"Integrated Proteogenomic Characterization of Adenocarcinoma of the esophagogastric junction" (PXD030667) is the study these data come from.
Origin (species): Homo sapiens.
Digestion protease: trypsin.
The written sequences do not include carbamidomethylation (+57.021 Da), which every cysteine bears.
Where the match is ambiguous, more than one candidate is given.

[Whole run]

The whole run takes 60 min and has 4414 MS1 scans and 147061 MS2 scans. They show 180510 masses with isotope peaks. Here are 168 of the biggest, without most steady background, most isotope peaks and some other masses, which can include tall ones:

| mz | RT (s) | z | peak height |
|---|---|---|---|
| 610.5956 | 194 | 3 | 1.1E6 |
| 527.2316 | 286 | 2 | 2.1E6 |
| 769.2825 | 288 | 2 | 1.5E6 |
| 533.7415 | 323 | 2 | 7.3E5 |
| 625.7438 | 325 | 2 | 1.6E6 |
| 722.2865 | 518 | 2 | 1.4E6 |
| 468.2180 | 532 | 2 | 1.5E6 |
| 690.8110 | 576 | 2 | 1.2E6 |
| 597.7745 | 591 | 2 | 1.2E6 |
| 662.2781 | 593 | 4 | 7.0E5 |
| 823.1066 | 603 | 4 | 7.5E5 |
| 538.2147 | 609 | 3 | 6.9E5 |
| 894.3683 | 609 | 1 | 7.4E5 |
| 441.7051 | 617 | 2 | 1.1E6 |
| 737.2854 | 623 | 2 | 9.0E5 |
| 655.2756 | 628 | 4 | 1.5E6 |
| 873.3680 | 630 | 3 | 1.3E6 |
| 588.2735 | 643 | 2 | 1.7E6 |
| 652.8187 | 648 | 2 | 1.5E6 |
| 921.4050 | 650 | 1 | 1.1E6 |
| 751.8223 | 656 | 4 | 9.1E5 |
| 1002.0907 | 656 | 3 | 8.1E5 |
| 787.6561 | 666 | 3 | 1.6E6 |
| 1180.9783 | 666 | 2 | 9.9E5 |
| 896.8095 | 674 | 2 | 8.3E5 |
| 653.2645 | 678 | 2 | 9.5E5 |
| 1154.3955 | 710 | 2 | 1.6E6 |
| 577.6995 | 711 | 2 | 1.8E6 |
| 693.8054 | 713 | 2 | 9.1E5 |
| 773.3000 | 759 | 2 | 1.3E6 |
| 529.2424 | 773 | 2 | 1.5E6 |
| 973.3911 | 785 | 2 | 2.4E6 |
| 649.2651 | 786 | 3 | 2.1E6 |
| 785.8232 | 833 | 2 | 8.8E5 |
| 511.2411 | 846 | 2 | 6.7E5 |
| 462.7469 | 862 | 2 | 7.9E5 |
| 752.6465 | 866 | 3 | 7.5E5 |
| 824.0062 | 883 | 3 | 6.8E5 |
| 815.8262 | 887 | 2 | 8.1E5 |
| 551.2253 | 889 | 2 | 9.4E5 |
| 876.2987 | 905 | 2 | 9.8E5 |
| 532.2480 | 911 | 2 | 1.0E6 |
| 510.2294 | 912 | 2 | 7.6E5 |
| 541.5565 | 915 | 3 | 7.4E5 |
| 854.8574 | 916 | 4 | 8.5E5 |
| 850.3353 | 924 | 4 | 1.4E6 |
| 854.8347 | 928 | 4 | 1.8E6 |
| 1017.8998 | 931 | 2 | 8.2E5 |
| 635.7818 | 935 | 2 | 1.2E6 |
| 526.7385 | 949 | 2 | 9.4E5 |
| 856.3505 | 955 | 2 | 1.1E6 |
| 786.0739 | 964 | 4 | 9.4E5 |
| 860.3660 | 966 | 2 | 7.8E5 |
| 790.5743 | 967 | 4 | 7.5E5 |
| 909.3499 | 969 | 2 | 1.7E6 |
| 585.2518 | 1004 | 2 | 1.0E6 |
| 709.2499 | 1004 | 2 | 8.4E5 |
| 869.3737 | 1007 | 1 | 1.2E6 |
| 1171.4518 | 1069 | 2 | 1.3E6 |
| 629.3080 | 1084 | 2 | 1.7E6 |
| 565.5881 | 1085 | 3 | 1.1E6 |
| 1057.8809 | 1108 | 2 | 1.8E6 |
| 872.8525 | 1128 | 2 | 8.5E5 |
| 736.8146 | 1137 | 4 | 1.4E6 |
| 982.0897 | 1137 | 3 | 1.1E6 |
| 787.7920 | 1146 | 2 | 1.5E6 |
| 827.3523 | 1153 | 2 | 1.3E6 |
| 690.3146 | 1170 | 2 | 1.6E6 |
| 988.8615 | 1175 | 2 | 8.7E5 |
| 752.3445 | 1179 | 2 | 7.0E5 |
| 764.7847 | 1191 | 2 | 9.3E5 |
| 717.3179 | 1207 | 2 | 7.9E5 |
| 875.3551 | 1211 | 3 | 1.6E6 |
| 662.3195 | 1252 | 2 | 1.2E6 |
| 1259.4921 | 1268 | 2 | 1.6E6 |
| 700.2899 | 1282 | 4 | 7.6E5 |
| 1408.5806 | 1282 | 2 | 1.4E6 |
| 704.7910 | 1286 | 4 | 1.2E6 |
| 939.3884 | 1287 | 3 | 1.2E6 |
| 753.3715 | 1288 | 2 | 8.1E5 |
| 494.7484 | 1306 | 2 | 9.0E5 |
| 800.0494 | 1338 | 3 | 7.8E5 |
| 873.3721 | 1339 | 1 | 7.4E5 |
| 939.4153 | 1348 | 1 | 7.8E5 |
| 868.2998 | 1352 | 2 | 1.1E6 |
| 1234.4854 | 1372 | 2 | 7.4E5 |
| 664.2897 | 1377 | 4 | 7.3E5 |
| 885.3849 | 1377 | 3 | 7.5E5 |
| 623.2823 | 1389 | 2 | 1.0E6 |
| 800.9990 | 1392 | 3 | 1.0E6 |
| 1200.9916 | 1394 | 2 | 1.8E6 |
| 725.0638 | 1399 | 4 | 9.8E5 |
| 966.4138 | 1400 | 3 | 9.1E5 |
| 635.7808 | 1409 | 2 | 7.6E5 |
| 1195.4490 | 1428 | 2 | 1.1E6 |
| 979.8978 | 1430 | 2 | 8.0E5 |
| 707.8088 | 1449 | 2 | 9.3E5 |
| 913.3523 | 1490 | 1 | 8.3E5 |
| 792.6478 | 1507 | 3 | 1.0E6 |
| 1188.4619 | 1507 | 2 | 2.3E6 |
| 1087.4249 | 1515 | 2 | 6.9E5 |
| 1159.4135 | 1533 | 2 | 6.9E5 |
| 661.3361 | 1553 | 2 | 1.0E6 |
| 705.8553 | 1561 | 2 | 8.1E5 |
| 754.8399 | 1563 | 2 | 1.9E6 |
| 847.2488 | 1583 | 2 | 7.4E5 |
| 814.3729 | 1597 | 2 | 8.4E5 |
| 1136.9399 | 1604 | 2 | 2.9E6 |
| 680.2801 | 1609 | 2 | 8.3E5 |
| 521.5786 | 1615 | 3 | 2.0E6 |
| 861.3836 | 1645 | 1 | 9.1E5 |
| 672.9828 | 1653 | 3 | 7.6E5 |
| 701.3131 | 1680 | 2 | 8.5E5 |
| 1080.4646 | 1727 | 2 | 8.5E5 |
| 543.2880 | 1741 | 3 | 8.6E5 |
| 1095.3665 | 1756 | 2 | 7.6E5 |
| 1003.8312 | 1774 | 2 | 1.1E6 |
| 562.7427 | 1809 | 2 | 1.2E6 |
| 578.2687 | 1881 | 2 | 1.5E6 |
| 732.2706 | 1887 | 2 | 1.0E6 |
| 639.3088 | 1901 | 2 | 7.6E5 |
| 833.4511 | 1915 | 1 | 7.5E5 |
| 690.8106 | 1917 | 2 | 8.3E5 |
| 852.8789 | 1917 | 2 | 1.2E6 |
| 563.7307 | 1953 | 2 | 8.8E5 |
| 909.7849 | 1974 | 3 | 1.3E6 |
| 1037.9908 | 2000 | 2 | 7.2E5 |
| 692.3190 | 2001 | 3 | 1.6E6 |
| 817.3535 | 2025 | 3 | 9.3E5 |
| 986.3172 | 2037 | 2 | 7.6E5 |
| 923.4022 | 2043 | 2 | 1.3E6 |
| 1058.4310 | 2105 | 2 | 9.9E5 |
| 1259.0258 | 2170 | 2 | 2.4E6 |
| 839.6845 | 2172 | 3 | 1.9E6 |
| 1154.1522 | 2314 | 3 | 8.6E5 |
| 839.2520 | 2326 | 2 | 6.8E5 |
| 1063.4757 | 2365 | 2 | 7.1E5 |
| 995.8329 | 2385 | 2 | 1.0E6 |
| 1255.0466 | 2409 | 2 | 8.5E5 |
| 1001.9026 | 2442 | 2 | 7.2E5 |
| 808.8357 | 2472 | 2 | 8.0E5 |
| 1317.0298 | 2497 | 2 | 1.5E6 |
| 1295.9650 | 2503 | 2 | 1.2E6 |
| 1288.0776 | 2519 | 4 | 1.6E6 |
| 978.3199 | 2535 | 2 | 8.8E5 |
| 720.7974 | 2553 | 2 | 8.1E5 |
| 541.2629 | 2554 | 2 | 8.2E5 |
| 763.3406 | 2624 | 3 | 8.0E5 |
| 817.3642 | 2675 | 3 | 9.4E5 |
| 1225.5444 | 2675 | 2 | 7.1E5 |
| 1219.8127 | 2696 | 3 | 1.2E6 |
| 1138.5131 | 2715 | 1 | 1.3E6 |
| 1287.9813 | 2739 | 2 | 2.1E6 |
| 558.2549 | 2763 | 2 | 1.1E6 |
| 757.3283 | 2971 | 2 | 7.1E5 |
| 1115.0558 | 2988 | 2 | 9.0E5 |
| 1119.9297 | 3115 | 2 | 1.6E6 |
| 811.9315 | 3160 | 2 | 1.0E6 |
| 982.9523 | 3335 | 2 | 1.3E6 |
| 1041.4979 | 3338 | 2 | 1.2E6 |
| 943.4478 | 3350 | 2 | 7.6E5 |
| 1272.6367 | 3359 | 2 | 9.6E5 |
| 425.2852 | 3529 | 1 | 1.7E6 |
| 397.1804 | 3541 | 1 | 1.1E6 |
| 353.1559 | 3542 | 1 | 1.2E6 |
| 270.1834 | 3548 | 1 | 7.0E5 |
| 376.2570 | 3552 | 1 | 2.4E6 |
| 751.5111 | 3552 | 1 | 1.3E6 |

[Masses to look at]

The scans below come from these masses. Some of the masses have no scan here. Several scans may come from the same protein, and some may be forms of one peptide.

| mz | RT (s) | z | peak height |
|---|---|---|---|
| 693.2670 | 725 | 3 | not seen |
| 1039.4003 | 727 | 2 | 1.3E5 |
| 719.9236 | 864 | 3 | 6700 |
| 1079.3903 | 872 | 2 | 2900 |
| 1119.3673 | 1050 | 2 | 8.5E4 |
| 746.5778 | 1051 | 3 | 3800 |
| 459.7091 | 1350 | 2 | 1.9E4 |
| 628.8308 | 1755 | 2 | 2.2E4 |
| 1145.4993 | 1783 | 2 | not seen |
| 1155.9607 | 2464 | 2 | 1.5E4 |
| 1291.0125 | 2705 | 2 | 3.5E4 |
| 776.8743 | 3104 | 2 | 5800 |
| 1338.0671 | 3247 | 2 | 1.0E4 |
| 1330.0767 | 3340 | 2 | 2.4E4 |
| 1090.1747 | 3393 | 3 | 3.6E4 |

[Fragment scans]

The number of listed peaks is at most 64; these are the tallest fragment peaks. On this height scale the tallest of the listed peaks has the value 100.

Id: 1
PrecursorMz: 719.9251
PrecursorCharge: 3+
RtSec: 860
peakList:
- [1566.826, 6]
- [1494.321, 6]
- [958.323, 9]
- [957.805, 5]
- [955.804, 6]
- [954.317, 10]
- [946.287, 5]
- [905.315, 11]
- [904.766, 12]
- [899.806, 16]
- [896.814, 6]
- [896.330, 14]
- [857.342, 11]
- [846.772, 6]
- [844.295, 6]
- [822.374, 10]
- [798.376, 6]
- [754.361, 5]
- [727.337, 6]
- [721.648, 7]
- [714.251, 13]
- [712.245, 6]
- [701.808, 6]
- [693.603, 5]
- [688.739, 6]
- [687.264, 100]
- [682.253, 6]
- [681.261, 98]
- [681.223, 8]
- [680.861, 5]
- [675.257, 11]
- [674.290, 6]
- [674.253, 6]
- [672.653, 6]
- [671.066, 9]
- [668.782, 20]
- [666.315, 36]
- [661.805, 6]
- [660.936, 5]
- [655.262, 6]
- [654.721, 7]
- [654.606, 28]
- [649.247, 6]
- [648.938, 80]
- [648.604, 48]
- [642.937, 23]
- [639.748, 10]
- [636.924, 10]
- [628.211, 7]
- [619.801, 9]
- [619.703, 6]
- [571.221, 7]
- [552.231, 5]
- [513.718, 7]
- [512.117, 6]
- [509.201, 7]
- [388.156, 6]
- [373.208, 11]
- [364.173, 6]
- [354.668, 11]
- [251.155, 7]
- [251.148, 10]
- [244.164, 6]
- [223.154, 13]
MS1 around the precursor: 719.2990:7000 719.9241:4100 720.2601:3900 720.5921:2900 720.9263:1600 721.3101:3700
Proposed sequence: HIVSNDSSDS[Phospho]DDES[Phospho]HEPK, probability 0.30; HIVSNDSS[Phospho]DSDDES[Phospho]HEPK, probability 0.30; HIVSNDS[Phospho]SDSDDES[Phospho]HEPK, probability 0.15; HIVSNDSS[Phospho]DS[Phospho]DDESHEPK, probability 0.10; something unlisted, probability 0.15
The peaks do not settle the modification site.
From: Cytosolic phospholipase A2 (PLA2G4A, P47712), if the peptide is right
Peak identities, assuming the first:
a2	223.15
y2	244.16
b2	251.15
y6-H3PO4^2	354.67
y3	373.21
b6	666.32
prec-H3PO4^3	687.26
prec-NH3^3	714.25
b8-H2O	822.37
b15-H3PO4^2	844.30
y15^2	904.77
y16-H3PO4^2	905.32
y16^2	954.32
b16^2	957.81

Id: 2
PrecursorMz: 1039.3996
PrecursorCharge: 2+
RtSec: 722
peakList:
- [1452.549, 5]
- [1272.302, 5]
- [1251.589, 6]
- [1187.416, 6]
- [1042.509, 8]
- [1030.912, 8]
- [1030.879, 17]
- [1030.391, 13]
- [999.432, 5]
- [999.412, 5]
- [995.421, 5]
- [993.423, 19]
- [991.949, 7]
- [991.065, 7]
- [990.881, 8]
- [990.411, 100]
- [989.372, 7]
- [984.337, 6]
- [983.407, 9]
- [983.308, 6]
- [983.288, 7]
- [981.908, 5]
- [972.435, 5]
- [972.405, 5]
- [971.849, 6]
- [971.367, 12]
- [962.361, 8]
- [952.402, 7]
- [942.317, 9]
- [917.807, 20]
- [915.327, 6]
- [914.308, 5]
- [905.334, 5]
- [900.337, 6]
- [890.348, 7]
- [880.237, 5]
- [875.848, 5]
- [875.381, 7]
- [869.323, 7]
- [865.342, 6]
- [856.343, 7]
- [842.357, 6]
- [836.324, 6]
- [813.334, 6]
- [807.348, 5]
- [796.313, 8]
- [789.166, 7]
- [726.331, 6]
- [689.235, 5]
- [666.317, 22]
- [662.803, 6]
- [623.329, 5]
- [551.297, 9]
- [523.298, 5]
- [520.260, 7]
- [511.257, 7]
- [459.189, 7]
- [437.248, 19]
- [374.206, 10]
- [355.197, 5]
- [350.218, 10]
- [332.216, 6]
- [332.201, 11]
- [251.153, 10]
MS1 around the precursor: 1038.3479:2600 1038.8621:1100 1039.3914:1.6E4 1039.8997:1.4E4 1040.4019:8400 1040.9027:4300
Proposed sequence: HIVSNDSS[Phospho]DSDDESHEPK, probability 0.30; HIVSNDSSDS[Phospho]DDESHEPK, probability 0.30; HIVSNDS[Phospho]SDSDDESHEPK, probability 0.25; something unlisted, probability 0.15
The peaks do not settle the modification site.
From: Cytosolic phospholipase A2 (PLA2G4A, P47712)
Peak identities, assuming the first:
b2	251.15
b3-H2O	332.20
b3	350.22
y3-H2O	355.20
b4	437.25
a5	523.30
b5	551.30
b6	666.32
y6	726.33
y16-H3PO4^2	865.34
y16-H2O^2	905.33
y16^2	914.31
b16^2	917.81
y17-NH3^2	962.36
prec-H3PO4^2	990.41
prec-H2O^2	1030.39
prec-NH3^2	1030.88

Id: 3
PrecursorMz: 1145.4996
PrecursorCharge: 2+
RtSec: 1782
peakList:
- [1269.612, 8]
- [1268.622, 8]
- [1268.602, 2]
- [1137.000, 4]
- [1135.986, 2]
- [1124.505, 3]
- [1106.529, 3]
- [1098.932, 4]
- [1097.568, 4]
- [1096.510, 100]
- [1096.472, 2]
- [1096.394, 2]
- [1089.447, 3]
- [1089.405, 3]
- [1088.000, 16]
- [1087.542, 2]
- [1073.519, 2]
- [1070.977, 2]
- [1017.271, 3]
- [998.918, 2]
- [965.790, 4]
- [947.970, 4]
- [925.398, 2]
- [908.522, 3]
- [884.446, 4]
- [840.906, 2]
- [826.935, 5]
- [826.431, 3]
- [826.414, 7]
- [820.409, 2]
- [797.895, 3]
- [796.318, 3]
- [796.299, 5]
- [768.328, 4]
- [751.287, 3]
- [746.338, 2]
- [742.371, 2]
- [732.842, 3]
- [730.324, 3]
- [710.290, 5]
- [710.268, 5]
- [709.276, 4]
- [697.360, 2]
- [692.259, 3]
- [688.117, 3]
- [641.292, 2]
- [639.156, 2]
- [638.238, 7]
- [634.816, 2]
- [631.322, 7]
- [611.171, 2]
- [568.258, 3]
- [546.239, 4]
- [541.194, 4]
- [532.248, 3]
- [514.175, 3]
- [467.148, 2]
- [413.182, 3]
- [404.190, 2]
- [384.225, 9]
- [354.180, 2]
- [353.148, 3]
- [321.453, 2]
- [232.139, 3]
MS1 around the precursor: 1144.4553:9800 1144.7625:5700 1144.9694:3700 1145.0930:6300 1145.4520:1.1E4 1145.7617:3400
Proposed sequence: [Acetyl]-S[Phospho]GEENPASKPTPVQDVQGDGR, probability 0.99
From: Platelet-activating factor acetylhydrolase IB subunit alpha1 (PAFAH1B3, Q15102)
Peak identities:
y2	232.14
internal-PASK	384.23
y4	404.19
y5	532.25
b5-H3PO4	541.19
a5	611.17
y6	631.32
y12^2	634.82
b6-H3PO4	638.24
b5	639.16
b7-H3PO4	709.28
y14^2	742.37
y7	746.34
b8-H3PO4	796.32
y16^2	826.43
y16^2 13C	826.94
y18^2	947.97
prec-H3PO4^2	1096.51
prec-NH3^2	1137.00
y12	1268.62

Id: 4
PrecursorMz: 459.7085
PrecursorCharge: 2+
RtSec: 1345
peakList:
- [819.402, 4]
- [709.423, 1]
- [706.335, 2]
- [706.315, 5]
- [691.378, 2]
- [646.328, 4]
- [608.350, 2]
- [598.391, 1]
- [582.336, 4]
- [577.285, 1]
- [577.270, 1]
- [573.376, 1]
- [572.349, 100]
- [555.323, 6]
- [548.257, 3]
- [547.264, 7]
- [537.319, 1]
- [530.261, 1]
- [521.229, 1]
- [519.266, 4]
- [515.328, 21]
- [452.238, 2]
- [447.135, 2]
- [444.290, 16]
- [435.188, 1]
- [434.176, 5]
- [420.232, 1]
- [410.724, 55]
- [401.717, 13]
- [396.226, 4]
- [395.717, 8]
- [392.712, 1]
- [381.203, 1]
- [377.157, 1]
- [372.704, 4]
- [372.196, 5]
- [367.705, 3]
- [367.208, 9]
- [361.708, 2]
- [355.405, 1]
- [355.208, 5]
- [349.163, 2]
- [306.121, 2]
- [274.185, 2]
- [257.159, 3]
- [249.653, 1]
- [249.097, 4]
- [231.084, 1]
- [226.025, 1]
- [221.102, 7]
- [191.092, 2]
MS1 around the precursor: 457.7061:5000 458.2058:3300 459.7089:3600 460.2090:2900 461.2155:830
Proposed sequence: [Acetyl]-S[Phospho]HGAGLVR, probability 0.99
From: CKLF-like MARVEL transmembrane domain-containing protein 7 (CMTM7, Q96FZ5)
Peak identities:
b2-H3PO4	249.10
y5-NH3^2	249.65
y2-NH3	257.16
y2	274.19
b3-H3PO4	306.12
y7^2	355.21
b4-H3PO4	377.16
prec-H3PO4^2	410.72
b5-H3PO4	434.18
y4	444.29
y5	515.33
b6-H3PO4	547.26
y6-NH3	555.32
y6	572.35
b7-H3PO4	646.33

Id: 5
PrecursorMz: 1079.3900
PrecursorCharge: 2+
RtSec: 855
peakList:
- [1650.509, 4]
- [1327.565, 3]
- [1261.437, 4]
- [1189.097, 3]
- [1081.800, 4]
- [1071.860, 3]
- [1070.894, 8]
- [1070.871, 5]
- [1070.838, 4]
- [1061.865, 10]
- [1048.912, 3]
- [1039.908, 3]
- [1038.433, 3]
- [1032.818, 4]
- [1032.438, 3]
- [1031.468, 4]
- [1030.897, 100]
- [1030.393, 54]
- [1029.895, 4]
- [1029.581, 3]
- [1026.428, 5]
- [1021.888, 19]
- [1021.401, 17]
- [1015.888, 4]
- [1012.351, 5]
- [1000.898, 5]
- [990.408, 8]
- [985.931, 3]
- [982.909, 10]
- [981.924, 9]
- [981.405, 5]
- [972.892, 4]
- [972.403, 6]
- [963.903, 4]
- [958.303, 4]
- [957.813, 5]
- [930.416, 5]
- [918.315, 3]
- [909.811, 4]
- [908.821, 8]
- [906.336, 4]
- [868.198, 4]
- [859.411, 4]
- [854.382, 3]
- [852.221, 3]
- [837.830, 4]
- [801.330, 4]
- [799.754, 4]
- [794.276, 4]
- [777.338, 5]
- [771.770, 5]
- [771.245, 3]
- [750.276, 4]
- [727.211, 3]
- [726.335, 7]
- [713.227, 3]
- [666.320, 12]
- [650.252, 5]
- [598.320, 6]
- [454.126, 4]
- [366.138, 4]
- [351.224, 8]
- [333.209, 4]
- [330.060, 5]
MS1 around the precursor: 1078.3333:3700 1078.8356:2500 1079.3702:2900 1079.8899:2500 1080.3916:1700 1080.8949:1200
Proposed sequence: HIVSNDSS[Phospho]DS[Phospho]DDESHEPK, probability 0.25; HIVSNDS[Phospho]SDS[Phospho]DDESHEPK, probability 0.15; HIVSNDS[Phospho]S[Phospho]DSDDESHEPK, probability 0.10; something unlisted, probability 0.50
The peaks do not settle the modification site.
From: Cytosolic phospholipase A2 (PLA2G4A, P47712), if the peptide is right
Peak identities, assuming the first:
b6	666.32
y6	726.34
b16-H3PO4^2	908.82
b16^2	957.81
prec-H3PO4^2	1030.39
prec-H3PO4^2 13C	1030.90
prec-NH3^2	1070.87

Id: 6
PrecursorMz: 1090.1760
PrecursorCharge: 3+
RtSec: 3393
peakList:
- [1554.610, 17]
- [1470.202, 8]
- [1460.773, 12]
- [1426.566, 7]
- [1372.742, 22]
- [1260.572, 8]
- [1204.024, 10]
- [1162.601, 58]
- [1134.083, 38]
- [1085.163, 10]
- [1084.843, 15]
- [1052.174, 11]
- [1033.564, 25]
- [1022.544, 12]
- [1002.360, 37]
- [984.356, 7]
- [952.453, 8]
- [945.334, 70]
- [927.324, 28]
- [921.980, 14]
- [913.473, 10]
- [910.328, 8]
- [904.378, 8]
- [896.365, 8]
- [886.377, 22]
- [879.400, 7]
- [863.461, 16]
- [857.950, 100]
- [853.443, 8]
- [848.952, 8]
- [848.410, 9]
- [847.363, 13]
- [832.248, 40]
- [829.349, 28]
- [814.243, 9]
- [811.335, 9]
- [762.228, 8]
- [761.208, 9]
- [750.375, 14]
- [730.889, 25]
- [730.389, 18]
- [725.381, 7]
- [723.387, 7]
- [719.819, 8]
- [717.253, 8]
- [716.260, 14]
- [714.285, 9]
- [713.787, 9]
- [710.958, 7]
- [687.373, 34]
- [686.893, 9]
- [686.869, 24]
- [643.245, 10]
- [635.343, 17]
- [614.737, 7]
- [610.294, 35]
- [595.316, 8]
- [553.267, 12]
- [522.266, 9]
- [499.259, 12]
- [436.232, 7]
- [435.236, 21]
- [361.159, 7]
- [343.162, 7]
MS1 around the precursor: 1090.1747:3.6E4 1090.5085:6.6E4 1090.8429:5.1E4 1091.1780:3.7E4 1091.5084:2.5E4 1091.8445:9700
Proposed sequence: TTCS[Phospho]SGSALGPGAGAAQPSASPLEGLLDLSYPR, probability 0.35; TTCSS[Phospho]GSALGPGAGAAQPSASPLEGLLDLSYPR, probability 0.35; TT[Phospho]CSSGSALGPGAGAAQPSASPLEGLLDLSYPR, probability 0.10; T[Phospho]TCSSGSALGPGAGAAQPSASPLEGLLDLSYPR, probability 0.05; something unlisted, probability 0.15
The peaks do not settle the modification site.
From: CKLF-like MARVEL transmembrane domain-containing protein 7 (CMTM7, Q96FZ5)
Peak identities, assuming the first:
internal-PSAS	343.16
y3	435.24
y4	522.27
y5	635.34
y12^2	686.87
y12^2 13C	687.37
y13^2	730.39
y13^2 13C	730.89
y6	750.38
b7	761.21
b8-H2O	814.24
b8	832.25
b9-H3PO4	847.36
y16-H2O^2	848.95
y16^2	857.95
y7	863.46
b10-H3PO4	904.38
y17-NH3^2	913.47
y17^2	921.98
b9-H2O	927.32
b9	945.33
b10-H2O	984.36
b10	1002.36
y9	1033.56
y23^2	1134.08
y10	1162.60
y12	1372.74
b16	1426.57
b17	1554.61

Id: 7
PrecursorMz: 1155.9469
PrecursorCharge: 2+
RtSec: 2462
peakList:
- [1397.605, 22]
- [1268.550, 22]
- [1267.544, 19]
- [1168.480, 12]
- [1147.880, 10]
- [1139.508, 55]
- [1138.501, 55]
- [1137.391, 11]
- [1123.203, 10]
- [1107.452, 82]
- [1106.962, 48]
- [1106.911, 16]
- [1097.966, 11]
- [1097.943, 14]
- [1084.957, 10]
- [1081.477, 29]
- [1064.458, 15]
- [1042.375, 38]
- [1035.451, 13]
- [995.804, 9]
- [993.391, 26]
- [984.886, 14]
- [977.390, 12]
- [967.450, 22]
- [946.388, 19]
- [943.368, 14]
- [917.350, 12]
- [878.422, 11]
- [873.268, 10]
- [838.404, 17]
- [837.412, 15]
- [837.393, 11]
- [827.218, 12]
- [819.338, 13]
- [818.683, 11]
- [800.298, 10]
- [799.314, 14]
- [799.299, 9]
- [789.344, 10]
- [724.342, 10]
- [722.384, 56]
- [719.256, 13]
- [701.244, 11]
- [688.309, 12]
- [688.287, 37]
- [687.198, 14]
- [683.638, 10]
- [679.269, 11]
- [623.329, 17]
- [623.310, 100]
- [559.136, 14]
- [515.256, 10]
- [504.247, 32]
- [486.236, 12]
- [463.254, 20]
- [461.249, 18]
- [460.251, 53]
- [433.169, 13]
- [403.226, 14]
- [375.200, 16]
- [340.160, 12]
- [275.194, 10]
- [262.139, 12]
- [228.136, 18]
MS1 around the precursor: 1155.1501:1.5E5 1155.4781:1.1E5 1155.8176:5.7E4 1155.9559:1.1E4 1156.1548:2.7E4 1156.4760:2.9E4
Proposed sequence: VQFES[Phospho]DEEEGDEDVYGEVR, probability 0.99
From: U5 small nuclear ribonucleoprotein 200 kDa helicase (SNRNP200, O75643)
Peak identities:
b2	228.14
b3	375.20
y3	403.23
y4	460.25
b4-H2O	486.24
b4	504.25
y5	623.31
b6-H3PO4	688.29
y6	722.38
y7	837.41
b8-H3PO4	946.39
y17-H3PO4^2	993.39
y17^2	1042.38
y9-NH3	1064.46
y9	1081.48
prec-H3PO4^2	1106.96
y10	1138.50
y10 13C	1139.51
y11	1267.54
y11 13C	1268.55

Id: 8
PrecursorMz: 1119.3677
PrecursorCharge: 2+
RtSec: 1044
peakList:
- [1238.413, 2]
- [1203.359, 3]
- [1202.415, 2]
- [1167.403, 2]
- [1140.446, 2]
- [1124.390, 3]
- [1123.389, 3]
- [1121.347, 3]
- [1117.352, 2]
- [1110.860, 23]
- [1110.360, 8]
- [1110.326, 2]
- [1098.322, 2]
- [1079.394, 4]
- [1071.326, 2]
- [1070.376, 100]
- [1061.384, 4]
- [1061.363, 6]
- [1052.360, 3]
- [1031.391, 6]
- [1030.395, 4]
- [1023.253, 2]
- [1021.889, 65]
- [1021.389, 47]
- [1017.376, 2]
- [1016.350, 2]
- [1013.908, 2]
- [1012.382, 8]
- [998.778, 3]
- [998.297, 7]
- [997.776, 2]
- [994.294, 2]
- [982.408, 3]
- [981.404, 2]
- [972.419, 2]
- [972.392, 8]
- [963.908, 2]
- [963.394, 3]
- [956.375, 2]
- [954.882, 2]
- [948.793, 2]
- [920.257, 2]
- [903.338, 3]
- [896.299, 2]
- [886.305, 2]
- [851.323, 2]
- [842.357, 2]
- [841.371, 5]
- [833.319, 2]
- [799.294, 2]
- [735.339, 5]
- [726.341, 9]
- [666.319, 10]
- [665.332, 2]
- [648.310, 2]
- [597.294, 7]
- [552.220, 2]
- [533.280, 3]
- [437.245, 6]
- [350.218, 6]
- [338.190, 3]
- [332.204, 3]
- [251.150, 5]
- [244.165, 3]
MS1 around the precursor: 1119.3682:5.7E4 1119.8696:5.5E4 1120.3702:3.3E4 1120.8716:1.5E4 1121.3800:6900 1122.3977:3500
Proposed sequence: HIVSNDS[Phospho]S[Phospho]DS[Phospho]DDESHEPK, probability 0.98
From: Cytosolic phospholipase A2 (PLA2G4A, P47712)
Peak identities:
y2	244.17
b2	251.15
b3-H2O	332.20
b3	350.22
b4	437.25
b5-H2O	533.28
y5	597.29
b6-H2O	648.31
b6	666.32
y6	726.34
b7-H3PO4	735.34
b7	833.32
y7	841.37
b16-H3PO4^2	948.79
y16^2	994.29
b16^2	997.78
b9-H3PO4	1017.38
prec-H3PO4^2	1070.38
b9-NH3	1098.32
prec-H2O^2	1110.36
prec-NH3^2	1110.86
y9	1123.39
y9 13C	1124.39
y10-H3PO4	1140.45
y10	1238.41

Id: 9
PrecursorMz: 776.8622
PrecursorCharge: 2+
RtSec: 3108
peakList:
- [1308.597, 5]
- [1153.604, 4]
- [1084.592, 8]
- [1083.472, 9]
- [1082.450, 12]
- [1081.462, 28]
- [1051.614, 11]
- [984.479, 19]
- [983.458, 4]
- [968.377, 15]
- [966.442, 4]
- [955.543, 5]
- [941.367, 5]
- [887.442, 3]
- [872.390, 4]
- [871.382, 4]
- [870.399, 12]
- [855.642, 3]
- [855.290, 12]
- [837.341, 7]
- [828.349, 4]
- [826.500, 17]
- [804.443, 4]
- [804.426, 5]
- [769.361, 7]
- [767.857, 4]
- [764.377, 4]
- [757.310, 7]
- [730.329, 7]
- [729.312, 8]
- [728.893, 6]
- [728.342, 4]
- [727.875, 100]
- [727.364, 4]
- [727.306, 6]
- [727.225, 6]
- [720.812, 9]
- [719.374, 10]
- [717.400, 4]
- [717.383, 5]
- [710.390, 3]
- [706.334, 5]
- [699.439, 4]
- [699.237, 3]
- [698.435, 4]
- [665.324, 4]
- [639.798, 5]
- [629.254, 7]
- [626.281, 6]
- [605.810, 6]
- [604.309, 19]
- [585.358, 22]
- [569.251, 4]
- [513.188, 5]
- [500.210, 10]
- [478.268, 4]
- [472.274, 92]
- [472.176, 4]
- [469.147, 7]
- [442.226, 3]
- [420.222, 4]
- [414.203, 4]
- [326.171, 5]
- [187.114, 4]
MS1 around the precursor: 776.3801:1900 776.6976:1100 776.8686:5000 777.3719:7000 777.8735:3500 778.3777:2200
Proposed sequence: PFGS[Phospho]EEQLLPVEK, probability 0.99
From: U5 small nuclear ribonucleoprotein 200 kDa helicase (SNRNP200, O75643)
Peak identities:
internal-PVE	326.17
b4	469.15
y4	472.27
y8^2	478.27
b5-H3PO4	500.21
y5	585.36
y11-H3PO4^2	605.81
b6-H3PO4	629.25
y6	698.44
a6	699.24
b6	727.23
prec-H3PO4^2	727.88
y12^2	728.34
b7-H3PO4	757.31
prec-H2O^2	767.86
y7	826.50
b7	855.29
b8-H3PO4	870.40
y8	955.54
b8	968.38
b9	1081.46
y9	1084.59
y10-H3PO4	1153.60
y11	1308.60

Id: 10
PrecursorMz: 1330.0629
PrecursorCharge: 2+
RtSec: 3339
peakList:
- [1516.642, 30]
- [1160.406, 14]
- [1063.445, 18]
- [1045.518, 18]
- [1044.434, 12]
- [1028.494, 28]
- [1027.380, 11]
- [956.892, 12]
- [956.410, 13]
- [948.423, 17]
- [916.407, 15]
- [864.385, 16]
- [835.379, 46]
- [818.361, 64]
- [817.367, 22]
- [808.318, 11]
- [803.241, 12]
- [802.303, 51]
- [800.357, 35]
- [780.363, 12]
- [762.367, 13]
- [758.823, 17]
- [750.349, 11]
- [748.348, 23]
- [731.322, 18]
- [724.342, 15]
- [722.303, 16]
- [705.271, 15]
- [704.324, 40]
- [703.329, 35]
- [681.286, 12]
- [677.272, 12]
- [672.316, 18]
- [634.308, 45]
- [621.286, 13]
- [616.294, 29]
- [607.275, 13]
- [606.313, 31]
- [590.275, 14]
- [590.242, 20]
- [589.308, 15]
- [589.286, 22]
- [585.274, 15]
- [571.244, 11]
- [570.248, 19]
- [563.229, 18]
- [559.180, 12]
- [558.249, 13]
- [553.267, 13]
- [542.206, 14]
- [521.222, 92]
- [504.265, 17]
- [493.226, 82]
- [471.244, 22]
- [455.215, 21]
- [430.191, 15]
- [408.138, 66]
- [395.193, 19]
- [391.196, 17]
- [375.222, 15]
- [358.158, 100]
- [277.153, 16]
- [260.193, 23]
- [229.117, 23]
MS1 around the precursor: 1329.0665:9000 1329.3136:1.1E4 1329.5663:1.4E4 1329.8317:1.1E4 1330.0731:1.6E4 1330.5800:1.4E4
Proposed sequence: LDEYLNSPLPDEIDENS[Phospho]MEDIK, probability 0.99
From: Chloride intracellular channel protein 4 (CLIC4, Q9Y696)
Peak identities:
b2	229.12
y2	260.19
internal-YL	277.15
b3	358.16
y3	375.22
internal-YLN	391.20
internal-DEY	408.14
internal-LPDE	455.22
a4	493.23
y4	504.27
b4	521.22
a5	606.31
b5-H2O	616.29
b5	634.31
y6-H3PO4	704.32
b6-NH3	731.32
b6	748.35
y13-H3PO4^2	758.82
y6	802.30
b7-H2O	817.37
b7-NH3	818.36
b7	835.38
y8-H2O	1027.38
b9-NH3	1028.49
b9	1045.52
y9	1160.41
y13-H3PO4	1516.64

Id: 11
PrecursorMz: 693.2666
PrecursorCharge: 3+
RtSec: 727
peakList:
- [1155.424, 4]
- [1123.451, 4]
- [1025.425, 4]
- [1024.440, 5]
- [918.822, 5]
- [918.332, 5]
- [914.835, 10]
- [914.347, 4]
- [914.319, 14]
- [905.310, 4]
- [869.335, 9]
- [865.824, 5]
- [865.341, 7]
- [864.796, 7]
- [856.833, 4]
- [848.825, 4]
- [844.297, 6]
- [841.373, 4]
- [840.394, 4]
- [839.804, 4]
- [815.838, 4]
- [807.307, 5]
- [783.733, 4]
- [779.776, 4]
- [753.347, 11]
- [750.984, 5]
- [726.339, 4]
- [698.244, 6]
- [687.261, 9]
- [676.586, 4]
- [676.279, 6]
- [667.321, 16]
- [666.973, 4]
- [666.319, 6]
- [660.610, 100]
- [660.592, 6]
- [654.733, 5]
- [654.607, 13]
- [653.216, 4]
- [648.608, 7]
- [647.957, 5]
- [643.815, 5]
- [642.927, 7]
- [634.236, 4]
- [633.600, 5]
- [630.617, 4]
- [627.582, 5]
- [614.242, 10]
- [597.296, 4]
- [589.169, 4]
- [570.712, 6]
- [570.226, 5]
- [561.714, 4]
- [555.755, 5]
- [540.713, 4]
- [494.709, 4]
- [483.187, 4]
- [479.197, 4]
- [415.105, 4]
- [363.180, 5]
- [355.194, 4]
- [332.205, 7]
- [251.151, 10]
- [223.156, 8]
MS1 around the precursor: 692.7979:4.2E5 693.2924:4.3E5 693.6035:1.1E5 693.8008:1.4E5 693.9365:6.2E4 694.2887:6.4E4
Compared with scan 8, the neutral mass is about 159.94 Da lighter. Recurring here: scan 8's b2, b6, y5, y6 and y7. Shifted by that mass, divided by the ion's charge: scan 8's y16^2 to 914.32.
Proposed sequence: HIVSNDSSDS[Phospho]DDESHEPK, probability 0.75; HIVSNDSS[Phospho]DSDDESHEPK, probability 0.20
The peaks do not settle the modification site.
From: Cytosolic phospholipase A2 (PLA2G4A, P47712)
Peak identities, assuming the first:
a2	223.16
b2	251.15
b3-H2O	332.21
y3-H2O	355.19
b10^2	561.71
b11-H3PO4^2	570.23
y5	597.30
y11-H3PO4^2	614.24
prec-H3PO4^3	660.61
b6	666.32
prec-H2O^3	687.26
y12-NH3^2	698.24
y6	726.34
b7	753.35
b8	840.39
y7	841.37
b15-H2O^2	844.30
y15^2	864.80
y16-H3PO4^2	865.34
y16-H2O^2	905.31
y16^2	914.32
b10-H3PO4	1024.44
y9-H3PO4	1025.43

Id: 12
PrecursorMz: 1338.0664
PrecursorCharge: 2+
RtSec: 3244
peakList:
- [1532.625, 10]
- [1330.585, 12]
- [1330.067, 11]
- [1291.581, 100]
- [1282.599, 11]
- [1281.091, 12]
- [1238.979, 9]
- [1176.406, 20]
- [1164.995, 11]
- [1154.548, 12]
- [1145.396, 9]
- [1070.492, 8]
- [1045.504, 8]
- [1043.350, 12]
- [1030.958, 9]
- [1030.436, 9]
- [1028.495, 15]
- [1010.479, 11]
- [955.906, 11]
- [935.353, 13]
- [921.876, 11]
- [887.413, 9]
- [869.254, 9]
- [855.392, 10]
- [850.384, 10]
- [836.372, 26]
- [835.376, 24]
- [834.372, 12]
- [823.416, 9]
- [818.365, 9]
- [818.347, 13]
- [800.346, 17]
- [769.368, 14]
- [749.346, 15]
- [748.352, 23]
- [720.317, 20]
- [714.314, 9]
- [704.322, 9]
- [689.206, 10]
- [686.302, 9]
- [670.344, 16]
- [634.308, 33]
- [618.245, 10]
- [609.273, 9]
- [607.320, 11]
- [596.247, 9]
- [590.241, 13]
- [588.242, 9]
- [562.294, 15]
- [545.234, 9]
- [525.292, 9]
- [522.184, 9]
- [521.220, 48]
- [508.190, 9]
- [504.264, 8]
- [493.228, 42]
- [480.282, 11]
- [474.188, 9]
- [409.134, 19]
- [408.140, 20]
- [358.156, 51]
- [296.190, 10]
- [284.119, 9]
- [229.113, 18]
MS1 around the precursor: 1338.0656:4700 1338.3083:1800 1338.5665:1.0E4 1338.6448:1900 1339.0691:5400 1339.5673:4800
Relative to scan 10, this peptide measures about 16.01 Da heavier. The peaks in common include that scan's b2, b3, b4, b5, b6, b7, b9 and y4. Shifted by that mass: scan 10's y9 to 1176.41.
Proposed sequence: LDEYLNSPLPDEIDENS[Phospho]M[Oxidation]EDIK, probability 0.90
From: Chloride intracellular channel protein 4 (CLIC4, Q9Y696)
Peak identities:
b2	229.11
b3	358.16
internal-DEY	408.14
a4	493.23
y4	504.26
b4	521.22
b5	634.31
y6-H3PO4	720.32
b6	748.35
b7-NH3	818.37
y7-H3PO4	834.37
b7	835.38
b7 13C	836.37
b9-NH3	1028.50
y8-H2O	1043.35
b9	1045.50
y9	1176.41
y13-H3PO4	1532.63

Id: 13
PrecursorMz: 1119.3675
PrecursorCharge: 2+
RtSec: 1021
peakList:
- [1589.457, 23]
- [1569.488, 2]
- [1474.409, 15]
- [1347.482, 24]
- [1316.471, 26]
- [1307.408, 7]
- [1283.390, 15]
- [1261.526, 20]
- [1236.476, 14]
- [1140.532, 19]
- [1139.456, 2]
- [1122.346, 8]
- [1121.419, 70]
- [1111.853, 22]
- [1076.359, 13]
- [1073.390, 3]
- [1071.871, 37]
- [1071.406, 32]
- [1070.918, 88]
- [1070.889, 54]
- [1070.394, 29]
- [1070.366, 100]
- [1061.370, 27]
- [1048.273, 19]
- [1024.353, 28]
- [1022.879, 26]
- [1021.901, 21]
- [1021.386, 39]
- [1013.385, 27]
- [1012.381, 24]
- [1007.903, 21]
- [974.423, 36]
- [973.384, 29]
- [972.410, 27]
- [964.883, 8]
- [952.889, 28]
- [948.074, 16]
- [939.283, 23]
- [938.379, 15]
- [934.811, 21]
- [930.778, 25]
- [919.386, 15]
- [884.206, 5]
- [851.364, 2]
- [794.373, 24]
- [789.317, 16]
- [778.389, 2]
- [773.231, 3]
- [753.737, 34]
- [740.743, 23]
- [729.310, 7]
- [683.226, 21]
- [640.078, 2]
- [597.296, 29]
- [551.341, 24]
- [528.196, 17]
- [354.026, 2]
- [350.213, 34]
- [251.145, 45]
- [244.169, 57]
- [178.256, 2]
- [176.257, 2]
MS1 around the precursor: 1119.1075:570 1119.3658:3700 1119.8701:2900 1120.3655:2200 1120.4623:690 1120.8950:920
Proposed sequence: no peptide assigned

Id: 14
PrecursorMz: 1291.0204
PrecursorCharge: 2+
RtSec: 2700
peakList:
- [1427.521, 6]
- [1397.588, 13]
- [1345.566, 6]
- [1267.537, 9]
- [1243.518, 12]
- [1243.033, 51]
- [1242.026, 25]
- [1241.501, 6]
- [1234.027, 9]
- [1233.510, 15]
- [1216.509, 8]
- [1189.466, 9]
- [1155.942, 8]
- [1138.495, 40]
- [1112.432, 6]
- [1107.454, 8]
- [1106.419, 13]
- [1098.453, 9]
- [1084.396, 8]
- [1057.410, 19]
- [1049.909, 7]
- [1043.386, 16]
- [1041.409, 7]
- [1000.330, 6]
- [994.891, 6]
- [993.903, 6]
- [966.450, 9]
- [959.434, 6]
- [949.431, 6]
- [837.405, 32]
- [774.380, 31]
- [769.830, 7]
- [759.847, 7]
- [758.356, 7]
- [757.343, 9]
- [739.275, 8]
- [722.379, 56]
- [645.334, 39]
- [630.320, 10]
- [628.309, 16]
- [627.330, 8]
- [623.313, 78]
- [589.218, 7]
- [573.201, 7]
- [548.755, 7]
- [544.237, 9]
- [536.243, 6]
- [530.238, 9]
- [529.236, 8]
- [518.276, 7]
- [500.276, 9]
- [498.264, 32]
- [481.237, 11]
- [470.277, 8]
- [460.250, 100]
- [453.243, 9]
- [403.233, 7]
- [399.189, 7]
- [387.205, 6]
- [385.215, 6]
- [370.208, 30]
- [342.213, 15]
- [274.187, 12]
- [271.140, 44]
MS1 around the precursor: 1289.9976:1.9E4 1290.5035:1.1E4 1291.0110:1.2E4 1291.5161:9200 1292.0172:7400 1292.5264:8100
Against scan 7, this peptide measures about 270.15 Da heavier. The peaks in common include that scan's y3, y4, y5, y6, y7, y10 and y11. Moved by the same mass: that scan's b3 to 645.33 (b6 here), b4 to 774.38 (b7 here).
Proposed sequence: GVNVQFES[Phospho]DEEEGDEDVYGEVR, probability 0.99
From: U5 small nuclear ribonucleoprotein 200 kDa helicase (SNRNP200, O75643)
Peak identities:
b3	271.14
y2	274.19
a4	342.21
b4	370.21
y3-H2O	385.22
y3	403.23
y4	460.25
b5-NH3	481.24
b5	498.26
y5	623.31
b6-H2O	627.33
b6-NH3	628.31
b6	645.33
y6	722.38
b7-NH3	757.34
b7	774.38
y7	837.41
y8-NH3	949.43
y8	966.45
y18-H3PO4^2	1057.41
y18^2	1106.42
y10	1138.50
y19^2	1155.94
b11-H3PO4	1216.51
prec-H3PO4^2	1242.03
y11	1267.54
b12-H3PO4	1345.57

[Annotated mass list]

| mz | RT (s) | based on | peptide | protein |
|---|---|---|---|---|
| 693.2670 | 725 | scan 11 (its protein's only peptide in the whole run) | HIVSNDSSDS[Phospho]DDESHEPK (site uncertain) | PLA2G4A (rests on one peptide) |
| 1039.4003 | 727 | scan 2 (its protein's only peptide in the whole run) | HIVSNDSS[Phospho]DSDDESHEPK (site uncertain) | PLA2G4A (rests on one peptide) |
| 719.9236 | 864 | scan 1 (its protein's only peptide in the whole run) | HIVSNDSSDS[Phospho]DDES[Phospho]HEPK (only a guess) | PLA2G4A, if the peptide is right (rests on one peptide) |
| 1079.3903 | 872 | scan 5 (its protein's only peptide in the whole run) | HIVSNDSS[Phospho]DS[Phospho]DDESHEPK (only a guess) | PLA2G4A, if the peptide is right (rests on one peptide) |
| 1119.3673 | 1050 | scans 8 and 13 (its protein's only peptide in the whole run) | HIVSNDS[Phospho]S[Phospho]DS[Phospho]DDESHEPK | PLA2G4A (rests on one peptide) |
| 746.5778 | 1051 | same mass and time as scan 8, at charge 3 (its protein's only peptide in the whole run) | HIVSNDS[Phospho]S[Phospho]DS[Phospho]DDESHEPK | PLA2G4A (rests on one peptide) |
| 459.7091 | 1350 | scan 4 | [Acetyl]-S[Phospho]HGAGLVR | CMTM7 |
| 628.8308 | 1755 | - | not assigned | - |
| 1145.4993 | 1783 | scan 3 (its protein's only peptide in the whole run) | [Acetyl]-S[Phospho]GEENPASKPTPVQDVQGDGR | PAFAH1B3 (rests on one peptide) |
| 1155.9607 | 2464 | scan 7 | VQFES[Phospho]DEEEGDEDVYGEVR | SNRNP200 |
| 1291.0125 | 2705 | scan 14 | GVNVQFES[Phospho]DEEEGDEDVYGEVR | SNRNP200 |
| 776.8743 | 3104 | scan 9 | PFGS[Phospho]EEQLLPVEK | SNRNP200 |
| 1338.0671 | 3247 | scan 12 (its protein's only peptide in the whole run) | LDEYLNSPLPDEIDENS[Phospho]M[Oxidation]EDIK | CLIC4 (rests on one peptide) |
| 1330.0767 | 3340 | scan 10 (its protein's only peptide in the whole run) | LDEYLNSPLPDEIDENS[Phospho]MEDIK | CLIC4 (rests on one peptide) |
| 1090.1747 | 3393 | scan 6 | TTCS[Phospho]SGSALGPGAGAAQPSASPLEGLLDLSYPR (site uncertain) | CMTM7 |

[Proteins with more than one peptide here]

- Scans 4 and 6: 2 peptides of CKLF-like MARVEL transmembrane domain-containing protein 7 (CMTM7, Q96FZ5). These scans cover residues 2-42 of its 175 residues.
- Scans 7, 9 and 14: 3 peptides of U5 small nuclear ribonucleoprotein 200 kDa helicase (SNRNP200, O75643). These scans cover residues 200-221 and 454-466 of its 2136 residues.